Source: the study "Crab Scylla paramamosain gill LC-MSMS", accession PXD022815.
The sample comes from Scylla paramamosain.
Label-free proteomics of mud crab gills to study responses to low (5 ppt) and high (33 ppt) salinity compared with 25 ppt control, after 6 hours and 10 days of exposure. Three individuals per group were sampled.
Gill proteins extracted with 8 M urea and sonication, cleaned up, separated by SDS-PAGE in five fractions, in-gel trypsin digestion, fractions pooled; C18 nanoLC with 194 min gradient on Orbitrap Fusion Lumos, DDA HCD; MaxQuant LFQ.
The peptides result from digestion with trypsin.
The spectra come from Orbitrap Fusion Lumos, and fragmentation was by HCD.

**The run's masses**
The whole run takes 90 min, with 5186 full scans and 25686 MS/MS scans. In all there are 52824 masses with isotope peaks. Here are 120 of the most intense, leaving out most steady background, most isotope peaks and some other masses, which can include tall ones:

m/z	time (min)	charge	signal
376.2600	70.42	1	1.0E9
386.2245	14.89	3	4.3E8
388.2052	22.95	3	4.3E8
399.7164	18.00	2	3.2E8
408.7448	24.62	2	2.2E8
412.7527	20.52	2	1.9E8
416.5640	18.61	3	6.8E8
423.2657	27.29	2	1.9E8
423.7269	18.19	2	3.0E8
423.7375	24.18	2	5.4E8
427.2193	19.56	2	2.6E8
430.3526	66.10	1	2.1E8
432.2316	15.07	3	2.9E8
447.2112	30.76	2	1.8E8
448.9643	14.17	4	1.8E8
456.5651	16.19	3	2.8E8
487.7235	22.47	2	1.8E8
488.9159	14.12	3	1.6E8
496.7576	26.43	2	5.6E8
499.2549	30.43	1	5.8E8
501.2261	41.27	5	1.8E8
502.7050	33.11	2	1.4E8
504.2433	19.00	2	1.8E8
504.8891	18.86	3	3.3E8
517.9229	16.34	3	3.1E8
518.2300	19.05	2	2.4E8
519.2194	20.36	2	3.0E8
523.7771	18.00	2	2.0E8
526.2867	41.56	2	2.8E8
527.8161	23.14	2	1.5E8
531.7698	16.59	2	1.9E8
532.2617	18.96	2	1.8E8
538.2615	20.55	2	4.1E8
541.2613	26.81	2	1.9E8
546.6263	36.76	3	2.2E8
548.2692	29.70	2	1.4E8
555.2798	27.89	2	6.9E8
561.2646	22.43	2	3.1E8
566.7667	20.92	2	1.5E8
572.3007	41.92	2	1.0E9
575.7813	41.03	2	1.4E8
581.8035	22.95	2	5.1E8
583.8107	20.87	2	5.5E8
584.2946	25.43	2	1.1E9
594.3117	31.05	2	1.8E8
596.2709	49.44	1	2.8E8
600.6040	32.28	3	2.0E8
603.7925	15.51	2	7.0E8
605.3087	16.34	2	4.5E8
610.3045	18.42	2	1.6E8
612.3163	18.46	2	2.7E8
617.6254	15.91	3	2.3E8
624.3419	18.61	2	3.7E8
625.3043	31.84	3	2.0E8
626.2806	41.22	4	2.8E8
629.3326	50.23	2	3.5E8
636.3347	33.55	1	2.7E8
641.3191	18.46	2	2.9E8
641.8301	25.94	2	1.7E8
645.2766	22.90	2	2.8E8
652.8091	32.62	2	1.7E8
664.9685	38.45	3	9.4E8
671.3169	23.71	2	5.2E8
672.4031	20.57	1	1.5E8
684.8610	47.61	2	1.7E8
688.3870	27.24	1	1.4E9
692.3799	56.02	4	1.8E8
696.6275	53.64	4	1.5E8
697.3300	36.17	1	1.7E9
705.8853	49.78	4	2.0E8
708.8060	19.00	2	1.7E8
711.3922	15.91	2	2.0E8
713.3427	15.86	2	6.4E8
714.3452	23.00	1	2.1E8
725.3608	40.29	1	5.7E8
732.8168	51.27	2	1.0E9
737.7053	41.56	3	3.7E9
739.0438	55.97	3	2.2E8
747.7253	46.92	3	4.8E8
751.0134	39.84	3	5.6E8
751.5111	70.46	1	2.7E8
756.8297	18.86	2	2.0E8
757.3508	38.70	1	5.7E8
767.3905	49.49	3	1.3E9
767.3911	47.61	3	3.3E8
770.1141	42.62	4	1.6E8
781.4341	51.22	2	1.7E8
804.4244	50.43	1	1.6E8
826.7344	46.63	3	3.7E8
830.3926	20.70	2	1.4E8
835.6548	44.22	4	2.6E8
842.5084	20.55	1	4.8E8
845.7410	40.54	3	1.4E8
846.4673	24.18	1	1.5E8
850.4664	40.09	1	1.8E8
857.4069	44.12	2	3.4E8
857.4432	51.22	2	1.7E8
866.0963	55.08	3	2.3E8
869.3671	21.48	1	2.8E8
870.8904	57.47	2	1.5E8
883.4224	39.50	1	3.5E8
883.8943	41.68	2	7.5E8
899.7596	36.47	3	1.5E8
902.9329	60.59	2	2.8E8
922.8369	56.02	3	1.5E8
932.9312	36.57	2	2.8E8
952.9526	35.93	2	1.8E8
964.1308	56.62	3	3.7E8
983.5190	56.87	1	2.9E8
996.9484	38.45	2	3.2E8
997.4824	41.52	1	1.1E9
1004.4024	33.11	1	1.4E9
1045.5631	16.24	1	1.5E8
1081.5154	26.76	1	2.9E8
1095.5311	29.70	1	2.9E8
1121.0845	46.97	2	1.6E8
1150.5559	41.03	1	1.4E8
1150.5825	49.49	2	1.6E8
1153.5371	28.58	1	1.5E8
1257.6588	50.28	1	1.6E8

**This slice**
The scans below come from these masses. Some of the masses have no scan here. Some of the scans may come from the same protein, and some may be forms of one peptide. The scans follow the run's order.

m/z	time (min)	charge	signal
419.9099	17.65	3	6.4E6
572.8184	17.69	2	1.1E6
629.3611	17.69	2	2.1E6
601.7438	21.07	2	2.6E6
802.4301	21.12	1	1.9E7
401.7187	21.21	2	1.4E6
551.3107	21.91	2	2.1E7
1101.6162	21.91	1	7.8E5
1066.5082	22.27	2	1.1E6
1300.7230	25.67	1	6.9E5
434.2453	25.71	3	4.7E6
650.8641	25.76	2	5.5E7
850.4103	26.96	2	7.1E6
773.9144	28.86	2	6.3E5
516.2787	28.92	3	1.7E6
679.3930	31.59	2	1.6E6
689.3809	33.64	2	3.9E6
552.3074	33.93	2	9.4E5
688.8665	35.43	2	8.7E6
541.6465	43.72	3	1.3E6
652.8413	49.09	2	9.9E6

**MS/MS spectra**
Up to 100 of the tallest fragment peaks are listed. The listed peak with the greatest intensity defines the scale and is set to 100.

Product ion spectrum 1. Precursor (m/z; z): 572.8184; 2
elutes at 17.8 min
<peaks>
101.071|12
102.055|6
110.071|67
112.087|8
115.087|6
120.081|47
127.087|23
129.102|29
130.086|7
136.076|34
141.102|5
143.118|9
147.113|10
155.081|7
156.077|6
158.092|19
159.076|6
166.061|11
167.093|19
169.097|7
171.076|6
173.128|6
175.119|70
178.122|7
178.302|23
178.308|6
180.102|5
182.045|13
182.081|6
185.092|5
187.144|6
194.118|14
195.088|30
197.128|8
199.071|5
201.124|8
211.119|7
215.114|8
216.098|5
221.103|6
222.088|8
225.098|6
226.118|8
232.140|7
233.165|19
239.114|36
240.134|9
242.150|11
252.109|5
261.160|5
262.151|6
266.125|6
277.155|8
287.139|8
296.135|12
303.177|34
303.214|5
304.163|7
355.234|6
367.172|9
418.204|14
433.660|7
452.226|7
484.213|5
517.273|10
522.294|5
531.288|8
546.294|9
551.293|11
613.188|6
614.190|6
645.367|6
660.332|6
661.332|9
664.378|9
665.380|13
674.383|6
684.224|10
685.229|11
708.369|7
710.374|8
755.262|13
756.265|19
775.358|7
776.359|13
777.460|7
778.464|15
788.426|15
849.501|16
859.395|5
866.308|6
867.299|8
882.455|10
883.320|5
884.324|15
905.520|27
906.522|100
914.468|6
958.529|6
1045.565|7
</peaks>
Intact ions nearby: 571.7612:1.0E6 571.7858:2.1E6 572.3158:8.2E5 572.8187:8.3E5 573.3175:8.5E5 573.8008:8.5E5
Possible peptides: {"VSAVNEIEKR": "85%", "something unlisted": "15%"}
From: Arginine kinase Scy p 2.0101 (H6VGI3)
Peak labels:
102.055  immonium E
112.087  immonium R-NH3
158.092  y1-NH3
169.097  b2-H2O
175.119  y1
240.134  b3-H2O
303.214  y2
674.383  y5
788.426  y6
958.529  y8
1045.565  y9

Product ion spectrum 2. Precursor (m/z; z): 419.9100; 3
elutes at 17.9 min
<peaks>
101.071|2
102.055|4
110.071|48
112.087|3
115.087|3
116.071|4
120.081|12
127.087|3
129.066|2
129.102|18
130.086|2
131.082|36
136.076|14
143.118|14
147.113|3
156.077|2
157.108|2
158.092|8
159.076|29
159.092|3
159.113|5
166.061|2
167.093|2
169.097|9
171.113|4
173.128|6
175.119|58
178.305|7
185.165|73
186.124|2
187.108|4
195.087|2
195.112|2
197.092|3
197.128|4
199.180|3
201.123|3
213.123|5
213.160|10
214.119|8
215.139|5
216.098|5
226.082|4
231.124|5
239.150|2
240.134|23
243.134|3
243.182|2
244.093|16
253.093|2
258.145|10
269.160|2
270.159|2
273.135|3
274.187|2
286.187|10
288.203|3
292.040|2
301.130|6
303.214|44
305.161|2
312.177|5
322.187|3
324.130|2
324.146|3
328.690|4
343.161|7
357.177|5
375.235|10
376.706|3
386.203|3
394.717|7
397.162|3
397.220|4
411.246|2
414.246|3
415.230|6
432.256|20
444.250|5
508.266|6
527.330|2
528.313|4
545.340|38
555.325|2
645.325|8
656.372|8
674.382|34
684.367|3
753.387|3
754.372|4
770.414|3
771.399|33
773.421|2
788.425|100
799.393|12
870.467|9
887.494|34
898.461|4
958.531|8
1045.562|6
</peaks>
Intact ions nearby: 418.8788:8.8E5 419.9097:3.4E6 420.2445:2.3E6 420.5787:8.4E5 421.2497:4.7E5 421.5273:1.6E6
Relative to scan 1, this peptide measures about 113.09 Da heavier. Recurring here: that scan's y1, y2, y5, y6, y8 and y9.
Possible peptides: {"LVSAVNEIEKR": "99%"}
From: Arginine kinase Scy p 2.0101 (H6VGI3)
Peak labels:
102.055  immonium E
112.087  immonium R-NH3
131.082  SA-CO internal
143.118  AV-CO internal
157.108  y1-H2O
158.092  y1-NH3
159.076  SA internal
159.113  VS-CO internal
169.097  VS-H2O internal
171.113  AV internal
175.119  y1
185.165  a2
186.124  VN-CO internal
187.108  VS internal
213.160  b2
214.119  VN internal
215.139  EI-CO internal
216.098  NE-CO internal
226.082  NE-H2O internal
240.134  EK-H2O internal
243.134  EI internal
244.093  NE internal
258.145  EK internal
286.187  y2-NH3
303.214  y2
328.690  y5-H2O^2
343.161  VNE internal
357.177  NEI internal
386.203  y6-NH3^2
394.717  y6^2
414.246  y3-H2O
415.230  y3-NH3
432.256  y3
444.250  y7^2
527.330  y4-H2O
528.313  y4-NH3
545.340  y4
656.372  y5-H2O
674.382  y5
770.414  y6-H2O
771.399  y6-NH3
788.425  y6
870.467  y7-NH3
887.494  y7
958.531  y8
1045.562  y9

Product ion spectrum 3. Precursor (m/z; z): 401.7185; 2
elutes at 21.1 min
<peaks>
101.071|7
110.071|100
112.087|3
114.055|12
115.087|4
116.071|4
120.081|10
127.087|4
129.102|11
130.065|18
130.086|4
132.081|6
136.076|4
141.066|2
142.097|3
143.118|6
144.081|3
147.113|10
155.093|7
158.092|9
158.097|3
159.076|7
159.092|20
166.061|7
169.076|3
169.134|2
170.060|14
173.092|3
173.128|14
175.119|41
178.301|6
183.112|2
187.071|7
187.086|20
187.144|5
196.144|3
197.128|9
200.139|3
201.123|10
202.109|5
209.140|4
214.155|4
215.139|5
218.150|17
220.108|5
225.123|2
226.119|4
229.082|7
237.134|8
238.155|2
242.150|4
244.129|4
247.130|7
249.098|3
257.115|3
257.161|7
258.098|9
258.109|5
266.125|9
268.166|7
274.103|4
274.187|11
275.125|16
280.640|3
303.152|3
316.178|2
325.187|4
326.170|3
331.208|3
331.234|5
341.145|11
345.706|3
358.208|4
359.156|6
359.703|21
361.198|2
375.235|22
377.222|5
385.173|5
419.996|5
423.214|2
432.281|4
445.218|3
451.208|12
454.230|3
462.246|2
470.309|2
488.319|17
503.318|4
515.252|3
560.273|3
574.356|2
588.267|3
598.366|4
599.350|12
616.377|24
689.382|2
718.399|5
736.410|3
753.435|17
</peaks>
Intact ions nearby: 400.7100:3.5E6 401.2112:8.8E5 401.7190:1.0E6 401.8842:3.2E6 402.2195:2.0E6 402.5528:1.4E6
Possible peptides: {"(+42.01)-ADAATIAK": "90%"}
From: a variant or close relative of Arginine kinase Scy p 2.0101 (H6VGI3)
Peak labels:
114.055  b1
129.102  y1-H2O
130.086  y1-NH3
147.113  y1
200.139  y2-H2O
201.123  y2-NH3
218.150  y2
229.082  b2
331.234  y3
432.281  y4
503.318  y5
574.356  y6
689.382  y7

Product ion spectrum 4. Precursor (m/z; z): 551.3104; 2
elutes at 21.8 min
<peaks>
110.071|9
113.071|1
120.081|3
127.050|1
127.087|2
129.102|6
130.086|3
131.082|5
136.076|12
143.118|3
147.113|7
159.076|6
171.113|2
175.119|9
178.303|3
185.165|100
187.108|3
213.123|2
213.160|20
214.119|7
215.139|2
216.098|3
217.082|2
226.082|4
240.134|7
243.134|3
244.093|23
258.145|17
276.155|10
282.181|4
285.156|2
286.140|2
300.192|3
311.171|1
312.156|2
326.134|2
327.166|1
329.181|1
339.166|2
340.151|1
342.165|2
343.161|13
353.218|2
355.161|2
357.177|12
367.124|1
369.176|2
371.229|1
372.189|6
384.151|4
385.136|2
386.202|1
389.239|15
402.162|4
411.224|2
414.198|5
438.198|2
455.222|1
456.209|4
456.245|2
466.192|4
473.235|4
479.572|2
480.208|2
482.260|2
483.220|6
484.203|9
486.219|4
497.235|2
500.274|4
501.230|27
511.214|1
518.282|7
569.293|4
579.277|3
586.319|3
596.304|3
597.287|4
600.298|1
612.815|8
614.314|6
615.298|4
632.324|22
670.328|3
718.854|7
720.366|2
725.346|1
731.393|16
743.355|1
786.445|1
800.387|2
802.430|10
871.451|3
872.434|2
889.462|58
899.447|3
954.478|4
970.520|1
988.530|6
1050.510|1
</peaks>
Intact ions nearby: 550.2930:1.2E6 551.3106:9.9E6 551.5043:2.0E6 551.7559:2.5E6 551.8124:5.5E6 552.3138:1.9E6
Compared with scan 2, the neutral mass is about 156.10 Da lighter. Shared peaks include that scan's b2. Shifted by that mass: scan 2's y2 to 147.113 (y1 here), y3 to 276.155 (y2 here), y4 to 389.239 (y3 here), y5 to 518.282 (y4 here), y6 to 632.324 (y5 here).
Possible peptides: {"LVSAVNEIEK": "99%"}
From: Arginine kinase Scy p 2.0101 (H6VGI3)
Peak labels:
129.102  y1-H2O
130.086  y1-NH3
131.082  SA-CO internal
143.118  AV-CO internal
147.113  y1
159.076  SA internal
171.113  AV internal
185.165  a2
187.108  VS internal
213.160  b2
214.119  VN internal
215.139  EI-CO internal
216.098  NE-CO internal
226.082  NE-H2O internal
243.134  EI internal
244.093  NE internal
258.145  y2-H2O
276.155  y2
282.181  b3-H2O
285.156  AVN internal
300.192  b3
339.166  NEI-H2O internal
343.161  VNE internal
353.218  b4-H2O
357.177  NEI internal
371.229  b4
372.189  SAVN internal
389.239  y3
414.198  AVNE internal
456.245  VNEI internal
486.219  NEIE internal
500.274  y4-H2O
518.282  y4
614.314  y5-H2O
615.298  y5-NH3
632.324  y5
731.393  y6
802.430  y7
871.451  y8-H2O
872.434  y8-NH3
889.462  y8
970.520  y9-H2O
988.530  y9

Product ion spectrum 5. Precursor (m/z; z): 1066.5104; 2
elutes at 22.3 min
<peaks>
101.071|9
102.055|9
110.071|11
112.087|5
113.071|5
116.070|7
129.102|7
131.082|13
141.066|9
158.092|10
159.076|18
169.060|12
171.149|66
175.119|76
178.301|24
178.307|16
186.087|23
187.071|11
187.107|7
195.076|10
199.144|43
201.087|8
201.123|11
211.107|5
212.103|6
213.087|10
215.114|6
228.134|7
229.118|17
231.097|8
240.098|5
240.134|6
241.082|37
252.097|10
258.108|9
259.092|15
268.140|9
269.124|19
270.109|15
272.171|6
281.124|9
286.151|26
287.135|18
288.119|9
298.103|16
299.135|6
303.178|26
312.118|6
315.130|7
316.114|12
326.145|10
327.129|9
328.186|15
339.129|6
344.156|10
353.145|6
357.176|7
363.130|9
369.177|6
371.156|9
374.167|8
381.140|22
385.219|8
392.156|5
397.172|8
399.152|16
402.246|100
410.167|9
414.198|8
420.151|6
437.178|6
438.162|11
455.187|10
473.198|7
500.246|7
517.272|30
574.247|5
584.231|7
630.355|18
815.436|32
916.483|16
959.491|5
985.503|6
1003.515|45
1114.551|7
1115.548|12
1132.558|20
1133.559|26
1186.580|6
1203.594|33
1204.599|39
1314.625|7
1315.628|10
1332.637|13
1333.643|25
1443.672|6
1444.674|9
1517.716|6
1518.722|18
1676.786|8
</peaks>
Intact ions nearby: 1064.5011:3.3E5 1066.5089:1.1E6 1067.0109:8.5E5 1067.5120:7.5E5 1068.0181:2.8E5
Possible peptides: {"VVEEGTGQEAESTGQLDVQR": "99%"}
From: Alpha-2-macroglobulin (O3P69_017494, A0AAW0TWQ8)
Peak labels:
101.071  immonium Q
102.055  immonium E
112.087  immonium R-NH3
131.082  GT-CO internal
141.066  GT-H2O internal
158.092  y1-NH3
159.076  GT internal
169.060  EG-H2O internal
171.149  a2
175.119  y1
186.087  GQ internal
187.071  EG internal
199.144  b2
201.087  EA internal
201.123  VE-CO internal
211.107  VE-H2O internal
228.134  VQ internal
229.118  VE internal
231.097  EE-CO internal
240.098  QE-H2O internal
241.082  EE-H2O internal
258.108  QE internal
259.092  EE internal
269.124  TGQ-H2O internal
270.109  EGT-H2O internal
286.151  y2-NH3
287.135  TGQ internal
288.119  EGT internal
298.103  EEG-H2O internal
303.178  y2
315.130  GQE internal
316.114  EEG internal
328.186  b3
344.156  GTGQ internal
357.176  QLD internal
374.167  STGQ internal
385.219  y3-NH3
402.246  y3
414.198  GQLD internal
500.246  y4-NH3
517.272  y4
630.355  y5
815.436  y7
916.483  y8
985.503  y9-H2O
1003.515  y9
1114.551  y10-H2O
1132.558  y10
1133.559  y10+i
1203.594  y11
1204.599  y11+i
1314.625  y12-H2O
1315.628  y12-H2O+i
1332.637  y12
1443.672  y13-NH3
1444.674  y13-NH3+i
1517.716  y14

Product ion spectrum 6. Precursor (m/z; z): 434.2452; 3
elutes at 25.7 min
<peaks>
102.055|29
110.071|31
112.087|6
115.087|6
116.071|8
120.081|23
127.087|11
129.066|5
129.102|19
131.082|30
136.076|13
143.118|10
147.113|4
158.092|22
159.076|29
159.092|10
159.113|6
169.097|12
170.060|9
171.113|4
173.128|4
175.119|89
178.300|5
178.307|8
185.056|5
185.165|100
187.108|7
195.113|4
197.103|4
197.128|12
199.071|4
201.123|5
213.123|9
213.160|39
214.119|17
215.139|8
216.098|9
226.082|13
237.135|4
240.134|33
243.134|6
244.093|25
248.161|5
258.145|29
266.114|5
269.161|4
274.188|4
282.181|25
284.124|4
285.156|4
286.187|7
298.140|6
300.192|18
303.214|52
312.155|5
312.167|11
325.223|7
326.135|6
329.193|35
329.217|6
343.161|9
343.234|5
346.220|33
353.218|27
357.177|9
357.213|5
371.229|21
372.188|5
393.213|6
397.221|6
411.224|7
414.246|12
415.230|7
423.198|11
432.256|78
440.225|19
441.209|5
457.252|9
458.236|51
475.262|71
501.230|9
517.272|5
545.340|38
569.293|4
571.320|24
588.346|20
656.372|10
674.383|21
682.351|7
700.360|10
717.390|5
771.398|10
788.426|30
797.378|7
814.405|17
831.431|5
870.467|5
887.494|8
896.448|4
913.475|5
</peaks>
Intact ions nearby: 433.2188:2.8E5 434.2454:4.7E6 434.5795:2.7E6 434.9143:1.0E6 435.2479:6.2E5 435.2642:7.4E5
Compared with scan 2, the neutral mass is about 43.01 Da heavier. Recurring here: that scan's b2 and y1. Moved by the same mass: scan 2's y2 to 346.220, y3 to 475.262, y4 to 588.346, y5 to 717.390, y6 to 831.431.
Possible peptides: {"LVSAVNEIEK(+43.01)R": "90%"}
From: Arginine kinase Scy p 2.0101 (H6VGI3)
Peak labels:
102.055  immonium E
112.087  immonium R-NH3
158.092  y1-NH3
175.119  y1
185.165  a2
213.160  b2
240.134  VSA-H2O internal
258.145  VSA internal
282.181  b3-H2O
285.156  AVN internal
300.192  b3
329.193  y2-NH3
343.161  VNE internal
343.234  a4
346.220  y2
353.218  b4-H2O
357.177  NEI internal
357.213  VSAV internal
371.229  b4
372.188  SAVN internal
457.252  y3-H2O
458.236  y3-NH3
475.262  y3
571.320  y4-NH3
588.346  y4
700.360  y5-NH3
717.390  y5
814.405  y6-NH3
831.431  y6
913.475  y7-NH3

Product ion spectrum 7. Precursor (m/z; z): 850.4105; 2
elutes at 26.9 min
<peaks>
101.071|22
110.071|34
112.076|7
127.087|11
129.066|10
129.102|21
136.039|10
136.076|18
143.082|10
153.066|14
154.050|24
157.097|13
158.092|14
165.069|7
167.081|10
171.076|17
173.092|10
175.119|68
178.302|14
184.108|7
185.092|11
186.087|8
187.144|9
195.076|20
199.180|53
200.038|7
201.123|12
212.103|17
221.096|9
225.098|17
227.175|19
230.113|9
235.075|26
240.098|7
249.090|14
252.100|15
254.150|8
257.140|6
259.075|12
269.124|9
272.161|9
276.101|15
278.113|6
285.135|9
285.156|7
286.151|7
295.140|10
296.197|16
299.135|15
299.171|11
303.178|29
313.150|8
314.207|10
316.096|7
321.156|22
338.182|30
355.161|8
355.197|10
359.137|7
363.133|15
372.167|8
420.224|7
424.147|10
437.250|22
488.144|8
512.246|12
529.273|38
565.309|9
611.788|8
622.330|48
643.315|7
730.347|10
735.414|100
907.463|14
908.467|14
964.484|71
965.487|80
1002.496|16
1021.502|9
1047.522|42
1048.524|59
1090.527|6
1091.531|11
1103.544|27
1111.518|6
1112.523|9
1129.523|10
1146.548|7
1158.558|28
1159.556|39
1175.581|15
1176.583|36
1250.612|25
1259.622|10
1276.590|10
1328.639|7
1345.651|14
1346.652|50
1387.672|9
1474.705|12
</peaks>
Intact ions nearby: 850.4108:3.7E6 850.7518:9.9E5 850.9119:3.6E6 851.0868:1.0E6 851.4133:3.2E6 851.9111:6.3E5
Possible peptides: {"IISM(+15.99)QM(+15.99)GGDLGQVYR": "99%"}
From: Arginine kinase Scy p 2.0101 (H6VGI3)
Peak labels:
101.071  immonium Q
136.076  immonium Y
158.092  y1-NH3
175.119  y1
199.180  a2
227.175  b2
285.156  GQV internal
296.197  b3-H2O
299.171  LGQ internal
314.207  b3
321.156  y2-NH3
338.182  y2
363.133  SM(+15.99)Q internal
420.224  y3-NH3
437.250  y3
565.309  y4
622.330  y5
735.414  y6
907.463  y8
908.467  y8+i
964.484  y9
965.487  y9+i
1047.522  y10-CH4SO
1111.518  y10
1175.581  y11-CH4SO

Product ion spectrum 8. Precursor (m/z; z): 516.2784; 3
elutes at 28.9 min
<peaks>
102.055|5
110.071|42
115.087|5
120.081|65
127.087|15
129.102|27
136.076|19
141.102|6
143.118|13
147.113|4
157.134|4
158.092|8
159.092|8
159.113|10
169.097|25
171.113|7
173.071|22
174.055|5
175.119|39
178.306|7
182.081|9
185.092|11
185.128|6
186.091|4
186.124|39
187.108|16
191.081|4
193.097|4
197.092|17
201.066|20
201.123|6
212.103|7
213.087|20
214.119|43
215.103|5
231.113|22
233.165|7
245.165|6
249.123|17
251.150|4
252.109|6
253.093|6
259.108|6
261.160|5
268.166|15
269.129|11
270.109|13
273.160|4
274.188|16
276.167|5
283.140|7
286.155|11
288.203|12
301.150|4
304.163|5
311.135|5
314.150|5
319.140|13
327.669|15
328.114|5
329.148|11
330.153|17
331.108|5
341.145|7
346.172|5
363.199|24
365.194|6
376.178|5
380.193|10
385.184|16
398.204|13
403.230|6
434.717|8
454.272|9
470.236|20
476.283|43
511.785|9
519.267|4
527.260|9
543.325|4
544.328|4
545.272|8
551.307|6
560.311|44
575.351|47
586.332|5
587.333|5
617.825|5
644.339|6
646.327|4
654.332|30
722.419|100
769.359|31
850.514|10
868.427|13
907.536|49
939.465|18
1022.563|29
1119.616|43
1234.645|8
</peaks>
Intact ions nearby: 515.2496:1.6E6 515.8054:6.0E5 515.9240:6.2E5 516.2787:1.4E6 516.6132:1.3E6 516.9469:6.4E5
Possible peptides: {"VNVDPDGKFVISTR": "99%"}
From: Arginine kinase Scy p 2.0101 (H6VGI3)
Peak labels:
120.081  immonium F
158.092  y1-NH3
175.119  y1
185.092  DP-CO internal
186.124  a2
187.108  VD-CO internal
197.092  b2-NH3
201.123  IS internal
213.087  DP internal
214.119  b2
215.103  VD internal
270.109  PDG internal
276.167  y2
301.150  DGK internal
328.114  DPD internal
329.148  NVD internal
346.172  y3-NH3
363.199  y3
398.204  PDGK internal
454.272  y8^2
476.283  y4
511.785  y9^2
545.272  PDGKF internal
551.307  y10-H2O^2
560.311  y10^2
575.351  y5
617.825  y11^2
644.339  PDGKFV internal
722.419  y6
850.514  y7
907.536  y8
1022.563  y9
1119.616  y10
1234.645  y11

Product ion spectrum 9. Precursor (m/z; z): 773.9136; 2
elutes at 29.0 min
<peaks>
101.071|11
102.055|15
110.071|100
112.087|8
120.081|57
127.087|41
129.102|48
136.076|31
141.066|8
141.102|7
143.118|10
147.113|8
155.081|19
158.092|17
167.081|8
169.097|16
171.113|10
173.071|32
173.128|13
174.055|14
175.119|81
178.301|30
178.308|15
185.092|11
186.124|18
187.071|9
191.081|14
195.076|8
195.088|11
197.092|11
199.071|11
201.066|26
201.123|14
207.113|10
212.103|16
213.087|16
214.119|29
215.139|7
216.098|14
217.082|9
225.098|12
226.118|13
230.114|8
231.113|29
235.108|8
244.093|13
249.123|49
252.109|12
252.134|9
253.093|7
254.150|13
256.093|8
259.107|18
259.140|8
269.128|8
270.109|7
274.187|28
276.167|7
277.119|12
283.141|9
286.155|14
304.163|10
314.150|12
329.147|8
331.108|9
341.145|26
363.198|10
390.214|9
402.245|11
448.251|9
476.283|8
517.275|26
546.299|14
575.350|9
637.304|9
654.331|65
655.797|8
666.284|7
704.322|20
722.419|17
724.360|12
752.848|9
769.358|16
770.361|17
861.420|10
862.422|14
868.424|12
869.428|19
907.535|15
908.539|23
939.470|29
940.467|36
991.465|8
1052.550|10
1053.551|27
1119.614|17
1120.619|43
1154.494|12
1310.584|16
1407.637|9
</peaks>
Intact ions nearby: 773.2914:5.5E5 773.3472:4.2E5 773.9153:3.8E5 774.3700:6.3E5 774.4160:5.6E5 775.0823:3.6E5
The same neutral mass as scan 8, at another charge and at about the same time. Shared peaks include that scan's y1, y2, y3, y4, y5, y6, y8 and y10.
Possible peptides: {"VNVDPDGKFVISTR": "99%"}
From: Arginine kinase Scy p 2.0101 (H6VGI3)
Peak labels:
112.087  immonium R-NH3
120.081  immonium F
158.092  y1-NH3
175.119  y1
186.124  a2
197.092  b2-NH3
214.119  b2
259.140  y2-NH3
276.167  y2
363.198  y3
476.283  y4
575.350  y5
722.419  y6
907.535  y8
1119.614  y10

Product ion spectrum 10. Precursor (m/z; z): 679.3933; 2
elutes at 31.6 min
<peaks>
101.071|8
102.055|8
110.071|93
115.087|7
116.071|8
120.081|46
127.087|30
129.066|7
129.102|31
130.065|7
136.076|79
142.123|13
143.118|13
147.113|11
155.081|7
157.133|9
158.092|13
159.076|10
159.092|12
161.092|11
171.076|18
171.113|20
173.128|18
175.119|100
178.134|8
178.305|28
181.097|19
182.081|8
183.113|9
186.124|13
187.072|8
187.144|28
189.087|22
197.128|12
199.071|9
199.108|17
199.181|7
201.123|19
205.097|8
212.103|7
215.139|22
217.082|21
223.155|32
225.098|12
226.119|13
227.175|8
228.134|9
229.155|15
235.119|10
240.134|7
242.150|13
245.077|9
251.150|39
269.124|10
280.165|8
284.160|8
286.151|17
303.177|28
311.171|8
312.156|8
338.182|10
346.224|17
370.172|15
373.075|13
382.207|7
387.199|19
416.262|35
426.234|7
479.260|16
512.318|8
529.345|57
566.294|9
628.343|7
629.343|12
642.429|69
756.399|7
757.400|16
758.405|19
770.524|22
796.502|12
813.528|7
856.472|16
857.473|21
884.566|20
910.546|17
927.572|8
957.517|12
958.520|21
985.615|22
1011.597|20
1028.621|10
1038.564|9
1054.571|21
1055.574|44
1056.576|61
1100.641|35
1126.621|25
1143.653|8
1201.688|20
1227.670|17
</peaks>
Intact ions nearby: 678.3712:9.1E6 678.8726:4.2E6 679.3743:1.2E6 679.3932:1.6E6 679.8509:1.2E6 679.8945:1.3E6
Possible peptides: {"ITDTNK(+43.01)LLLQR": "90%"}
From: Alpha-2-macroglobulin (O3P69_017494, A0AAW0TWQ8)
Peak labels:
101.071  immonium Q
158.092  y1-NH3
175.119  y1
187.144  a2
197.128  b2-H2O
215.139  b2
286.151  y2-NH3
303.177  y2
312.156  b3-H2O
387.199  TNK(+43.01) internal
416.262  y3
512.318  y4-NH3
529.345  y4
642.429  y5
796.502  y6-NH3
813.528  y6
910.546  y7-NH3
927.572  y7
1011.597  y8-NH3
1028.621  y8
1126.621  y9-NH3
1143.653  y9
1227.670  y10-NH3

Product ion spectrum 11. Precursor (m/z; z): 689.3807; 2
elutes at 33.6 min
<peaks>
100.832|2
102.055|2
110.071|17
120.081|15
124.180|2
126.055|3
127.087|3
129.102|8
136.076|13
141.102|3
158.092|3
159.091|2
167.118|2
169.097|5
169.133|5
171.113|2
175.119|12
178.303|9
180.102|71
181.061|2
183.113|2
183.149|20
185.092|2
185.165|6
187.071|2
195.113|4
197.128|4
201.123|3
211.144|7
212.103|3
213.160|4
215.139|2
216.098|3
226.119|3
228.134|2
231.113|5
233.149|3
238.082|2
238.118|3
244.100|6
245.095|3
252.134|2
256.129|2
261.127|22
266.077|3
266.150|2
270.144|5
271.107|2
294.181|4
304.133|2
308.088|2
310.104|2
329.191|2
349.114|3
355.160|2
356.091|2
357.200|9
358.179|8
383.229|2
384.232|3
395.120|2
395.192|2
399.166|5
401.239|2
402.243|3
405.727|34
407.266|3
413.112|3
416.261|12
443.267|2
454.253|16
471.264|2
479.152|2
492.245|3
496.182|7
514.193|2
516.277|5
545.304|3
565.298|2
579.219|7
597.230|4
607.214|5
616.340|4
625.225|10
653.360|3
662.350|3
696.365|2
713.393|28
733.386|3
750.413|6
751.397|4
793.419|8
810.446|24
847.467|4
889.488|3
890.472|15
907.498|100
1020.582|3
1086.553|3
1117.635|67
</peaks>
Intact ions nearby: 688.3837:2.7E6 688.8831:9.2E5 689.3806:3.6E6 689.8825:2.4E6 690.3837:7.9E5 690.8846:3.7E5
Possible peptides: {"LM(+15.99)PLPPPAEGIAR": "99%"}
From: Alpha-2-macroglobulin (O3P69_017494, A0AAW0TWQ8)
Peak labels:
102.055  immonium E
141.102  PA-CO internal
158.092  y1-NH3
167.118  PP-CO internal
169.097  PA internal
171.113  GI internal
175.119  y1
183.149  PL-CO internal
187.071  EG internal
195.113  PP internal
197.128  b2-CH4SO
211.144  PL internal
245.095  M(+15.99)P internal
261.127  b2
266.150  PPA internal
294.181  b3-CH4SO
355.160  PAEG internal
357.200  y7^2
358.179  b3
395.192  PPAE internal
405.727  y8^2
407.266  b4-CH4SO
416.261  y4
443.267  a4
454.253  y9^2
471.264  b4
492.245  PPPAE internal
545.304  y5
565.298  PPAEGI internal
616.340  y6
696.365  y7-NH3
713.393  y7
793.419  y8-NH3
810.446  y8
889.488  y9-H2O
890.472  y9-NH3
907.498  y9
1020.582  y10
1117.635  y11

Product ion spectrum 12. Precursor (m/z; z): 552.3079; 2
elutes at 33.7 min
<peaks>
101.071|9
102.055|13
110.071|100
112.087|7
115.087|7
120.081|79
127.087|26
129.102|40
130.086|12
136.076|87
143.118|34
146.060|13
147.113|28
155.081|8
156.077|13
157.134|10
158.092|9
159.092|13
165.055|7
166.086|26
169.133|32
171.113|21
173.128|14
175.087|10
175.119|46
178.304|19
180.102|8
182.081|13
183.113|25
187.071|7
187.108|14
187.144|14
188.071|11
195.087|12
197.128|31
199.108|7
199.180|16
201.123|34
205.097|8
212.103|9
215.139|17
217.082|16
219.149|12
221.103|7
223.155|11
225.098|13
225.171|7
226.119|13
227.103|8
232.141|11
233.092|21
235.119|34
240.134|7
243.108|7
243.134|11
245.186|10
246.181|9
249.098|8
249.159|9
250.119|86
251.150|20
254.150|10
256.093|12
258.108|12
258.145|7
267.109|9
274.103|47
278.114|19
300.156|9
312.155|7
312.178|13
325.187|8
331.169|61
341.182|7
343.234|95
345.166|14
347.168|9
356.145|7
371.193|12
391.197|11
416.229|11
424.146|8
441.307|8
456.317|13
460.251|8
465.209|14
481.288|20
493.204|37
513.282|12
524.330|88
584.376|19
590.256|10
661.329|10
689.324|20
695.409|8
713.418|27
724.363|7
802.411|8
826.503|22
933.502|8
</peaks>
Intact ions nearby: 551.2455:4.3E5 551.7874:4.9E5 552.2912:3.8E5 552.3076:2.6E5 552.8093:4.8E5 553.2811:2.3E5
Possible peptides: {"NYLEGALPVK": "99%"}
From: Alpha-2-macroglobulin (O3P69_017494, A0AAW0TWQ8)
Peak labels:
102.055  immonium E
129.102  y1-H2O
130.086  y1-NH3
136.076  immonium Y
147.113  y1
246.181  y2
250.119  a2
258.108  EGA internal
278.114  b2
300.156  LEG internal
343.234  y3
371.193  LEGA internal
391.197  b3
456.317  y4
584.376  y6
695.409  y7-H2O
713.418  y7
826.503  y8

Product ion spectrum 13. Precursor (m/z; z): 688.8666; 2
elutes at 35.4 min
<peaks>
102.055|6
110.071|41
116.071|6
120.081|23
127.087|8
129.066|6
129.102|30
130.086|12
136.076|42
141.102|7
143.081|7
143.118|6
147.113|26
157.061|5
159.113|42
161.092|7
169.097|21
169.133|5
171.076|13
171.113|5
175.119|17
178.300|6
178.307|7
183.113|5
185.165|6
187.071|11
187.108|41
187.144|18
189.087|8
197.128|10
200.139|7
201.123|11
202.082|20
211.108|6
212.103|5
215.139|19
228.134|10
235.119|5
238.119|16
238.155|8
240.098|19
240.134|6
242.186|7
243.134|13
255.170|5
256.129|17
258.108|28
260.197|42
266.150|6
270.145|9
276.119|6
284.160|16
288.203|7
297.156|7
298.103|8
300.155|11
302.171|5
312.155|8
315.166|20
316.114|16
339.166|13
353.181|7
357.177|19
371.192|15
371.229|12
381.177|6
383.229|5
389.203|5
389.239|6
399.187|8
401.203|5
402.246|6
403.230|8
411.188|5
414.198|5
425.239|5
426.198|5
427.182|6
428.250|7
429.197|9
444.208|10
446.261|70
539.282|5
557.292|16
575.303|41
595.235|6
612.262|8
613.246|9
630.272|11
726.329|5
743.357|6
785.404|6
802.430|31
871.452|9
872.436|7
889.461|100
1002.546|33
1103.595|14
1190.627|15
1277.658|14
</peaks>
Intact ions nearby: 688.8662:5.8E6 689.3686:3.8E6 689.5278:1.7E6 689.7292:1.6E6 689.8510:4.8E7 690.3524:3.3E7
Possible peptides: {"VSSTLSNLEGELK": "99%"}
From: Arginine kinase Scy p 2.0101 (H6VGI3)
Peak labels:
102.055  immonium E
129.102  y1-H2O
130.086  y1-NH3
147.113  y1
159.113  a2
161.092  ST-CO internal
169.097  b2-H2O
171.076  ST-H2O internal
183.113  LS-H2O internal
187.071  EG internal
187.108  b2
187.144  TL-CO internal
189.087  ST internal
197.128  TL-H2O internal
200.139  NL-CO internal
201.123  LS internal
202.082  SN internal
215.139  TL internal
228.134  NL internal
242.186  y2-H2O
243.134  LE internal
256.129  b3-H2O
258.108  SST-H2O internal
260.197  y2
276.119  SST internal
284.160  STL-H2O internal
297.156  LSN-H2O internal
298.103  EGE-H2O internal
300.155  LEG internal
302.171  STL internal
315.166  LSN internal
316.114  EGE internal
357.177  b4-H2O
371.229  y3-H2O
389.203  SSTL internal
389.239  y3
414.198  NLEG internal
428.250  y4-H2O
429.197  LEGE internal
444.208  SNLE internal
446.261  y4
557.292  b6-H2O
575.303  b6
785.404  b8-NH3
802.430  b8
871.452  y8-H2O
872.436  y8-NH3
889.461  y8
1002.546  y9
1103.595  y10
1190.627  y11
1277.658  y12

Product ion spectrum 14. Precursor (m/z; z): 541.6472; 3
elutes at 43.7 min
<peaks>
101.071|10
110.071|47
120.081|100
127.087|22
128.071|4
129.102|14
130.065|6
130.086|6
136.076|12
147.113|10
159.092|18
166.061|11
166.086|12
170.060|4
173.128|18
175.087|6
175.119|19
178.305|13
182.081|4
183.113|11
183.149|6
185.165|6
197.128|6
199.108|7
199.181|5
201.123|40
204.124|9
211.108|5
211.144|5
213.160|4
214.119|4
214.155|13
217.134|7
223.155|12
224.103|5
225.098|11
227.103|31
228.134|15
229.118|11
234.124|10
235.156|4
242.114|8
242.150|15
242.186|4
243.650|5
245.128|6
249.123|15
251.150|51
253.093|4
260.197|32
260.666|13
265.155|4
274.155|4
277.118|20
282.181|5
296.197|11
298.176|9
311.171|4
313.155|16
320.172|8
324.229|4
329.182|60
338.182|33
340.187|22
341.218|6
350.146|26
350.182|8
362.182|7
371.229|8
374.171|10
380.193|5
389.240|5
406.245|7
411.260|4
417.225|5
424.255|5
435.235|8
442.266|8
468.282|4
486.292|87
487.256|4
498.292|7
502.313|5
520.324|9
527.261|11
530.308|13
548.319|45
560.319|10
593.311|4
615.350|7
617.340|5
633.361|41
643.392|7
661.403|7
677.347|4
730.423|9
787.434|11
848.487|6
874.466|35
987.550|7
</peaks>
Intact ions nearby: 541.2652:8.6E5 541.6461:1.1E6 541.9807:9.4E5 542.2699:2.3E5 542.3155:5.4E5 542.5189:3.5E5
Possible peptides: {"LHSPILPFTPLLM(+15.99)K": "75%", "something unlisted": "25%"}
From: Rap guanine nucleotide exchange factor 4 (O3P69_005240, A0AAW0U7H5), if the peptide is right
Peak labels:
110.071  immonium H
120.081  immonium F
129.102  y1-H2O
130.086  y1-NH3
147.113  y1
223.155  a2
251.150  b2
277.118  y2-NH3
298.176  SPI internal
320.172  b3-H2O
324.229  PIL internal
338.182  b3
411.260  SPIL internal
417.225  b4-H2O
435.235  b4
520.324  a5
530.308  b5-H2O
548.319  b5
661.403  b6

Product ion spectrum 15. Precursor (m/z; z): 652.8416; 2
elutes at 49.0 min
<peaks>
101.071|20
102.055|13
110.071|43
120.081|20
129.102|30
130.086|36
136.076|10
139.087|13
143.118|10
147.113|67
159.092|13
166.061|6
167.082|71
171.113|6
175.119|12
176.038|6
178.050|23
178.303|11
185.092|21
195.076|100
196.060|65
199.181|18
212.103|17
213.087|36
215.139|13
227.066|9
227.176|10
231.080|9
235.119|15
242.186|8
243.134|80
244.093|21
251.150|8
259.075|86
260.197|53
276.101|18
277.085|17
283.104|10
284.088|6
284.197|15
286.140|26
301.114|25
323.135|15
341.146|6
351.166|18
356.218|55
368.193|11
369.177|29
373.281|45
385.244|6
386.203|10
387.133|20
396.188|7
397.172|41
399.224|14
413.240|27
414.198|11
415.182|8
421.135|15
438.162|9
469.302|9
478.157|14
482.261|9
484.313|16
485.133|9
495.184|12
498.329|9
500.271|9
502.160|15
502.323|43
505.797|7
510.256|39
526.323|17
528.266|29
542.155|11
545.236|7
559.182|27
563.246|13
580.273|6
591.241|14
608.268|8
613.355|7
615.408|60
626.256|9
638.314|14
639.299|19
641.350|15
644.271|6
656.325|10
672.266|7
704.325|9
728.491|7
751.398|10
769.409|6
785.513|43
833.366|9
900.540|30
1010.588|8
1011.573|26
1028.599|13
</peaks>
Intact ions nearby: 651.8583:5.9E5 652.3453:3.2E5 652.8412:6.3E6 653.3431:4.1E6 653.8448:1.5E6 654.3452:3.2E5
Possible peptides: {"EM(+15.99)QDGILELIK": "99%"}
From: Arginine kinase Scy p 2.0101 (H6VGI3)
Peak labels:
101.071  immonium Q
102.055  a1
129.102  y1-H2O
130.086  y1-NH3
147.113  y1
213.087  b2-CH4SO
242.186  y2-H2O
259.075  b2-H2O
260.197  y2
277.085  b2
284.197  GIL internal
286.140  DGI internal
301.114  QDG internal
341.146  b3-CH4SO
356.218  ILE internal
373.281  y3
387.133  b3-H2O
399.224  DGIL internal
413.240  GILE internal
414.198  QDGI internal
469.302  ILEL internal
484.313  y4-H2O
502.160  b4-H2O
502.323  y4
505.797  y9-H2O^2
559.182  b5-H2O
615.408  y5
672.266  b6-H2O
728.491  y6
785.513  y7
900.540  y8
1010.588  y9-H2O
1011.573  y9-NH3
1028.599  y9

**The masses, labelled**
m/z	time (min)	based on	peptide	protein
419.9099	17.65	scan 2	LVSAVNEIEKR	Arginine kinase Scy p 2.0101 (H6VGI3)
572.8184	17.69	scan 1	VSAVNEIEKR	Arginine kinase Scy p 2.0101 (H6VGI3)
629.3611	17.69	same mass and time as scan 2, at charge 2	LVSAVNEIEKR	Arginine kinase Scy p 2.0101 (H6VGI3)
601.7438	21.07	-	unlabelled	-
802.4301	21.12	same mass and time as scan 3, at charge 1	(+42.01)-ADAATIAK	a variant or close relative of Arginine kinase Scy p 2.0101 (H6VGI3)
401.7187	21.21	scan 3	(+42.01)-ADAATIAK	a variant or close relative of Arginine kinase Scy p 2.0101 (H6VGI3)
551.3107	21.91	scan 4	LVSAVNEIEK	Arginine kinase Scy p 2.0101 (H6VGI3)
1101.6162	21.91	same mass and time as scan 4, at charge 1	LVSAVNEIEK	Arginine kinase Scy p 2.0101 (H6VGI3)
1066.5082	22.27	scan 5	VVEEGTGQEAESTGQLDVQR	Alpha-2-macroglobulin (A0AAW0TWQ8)
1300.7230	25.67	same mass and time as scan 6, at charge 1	LVSAVNEIEK(+43.01)R	Arginine kinase Scy p 2.0101 (H6VGI3)
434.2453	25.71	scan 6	LVSAVNEIEK(+43.01)R	Arginine kinase Scy p 2.0101 (H6VGI3)
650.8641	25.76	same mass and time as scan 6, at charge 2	LVSAVNEIEK(+43.01)R	Arginine kinase Scy p 2.0101 (H6VGI3)
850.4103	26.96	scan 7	IISM(+15.99)QM(+15.99)GGDLGQVYR	Arginine kinase Scy p 2.0101 (H6VGI3)
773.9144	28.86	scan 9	VNVDPDGKFVISTR	Arginine kinase Scy p 2.0101 (H6VGI3)
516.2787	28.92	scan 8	VNVDPDGKFVISTR	Arginine kinase Scy p 2.0101 (H6VGI3)
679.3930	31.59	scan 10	ITDTNK(+43.01)LLLQR	Alpha-2-macroglobulin (A0AAW0TWQ8)
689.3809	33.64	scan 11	LM(+15.99)PLPPPAEGIAR	Alpha-2-macroglobulin (A0AAW0TWQ8)
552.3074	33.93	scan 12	NYLEGALPVK	Alpha-2-macroglobulin (A0AAW0TWQ8)
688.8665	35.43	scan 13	VSSTLSNLEGELK	Arginine kinase Scy p 2.0101 (H6VGI3)
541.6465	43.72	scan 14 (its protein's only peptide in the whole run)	LHSPILPFTPLLM(+15.99)K (uncertain)	Rap guanine nucleotide exchange factor 4 (A0AAW0U7H5), if the peptide is right (rests on one peptide)
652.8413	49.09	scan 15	EM(+15.99)QDGILELIK	Arginine kinase Scy p 2.0101 (H6VGI3)

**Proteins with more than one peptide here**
- Scans 1, 2, 3, 4, 6, 7, 8, 9, 13 and 15: 8 peptides of Arginine kinase Scy p 2.0101 (H6VGI3) or of its close relatives.
- Scans 5, 10, 11 and 12: 4 peptides of Alpha-2-macroglobulin (O3P69_017494, A0AAW0TWQ8). These scans cover residues 316-335, 514-526, 871-880 and 1330-1340 of its 1537 residues.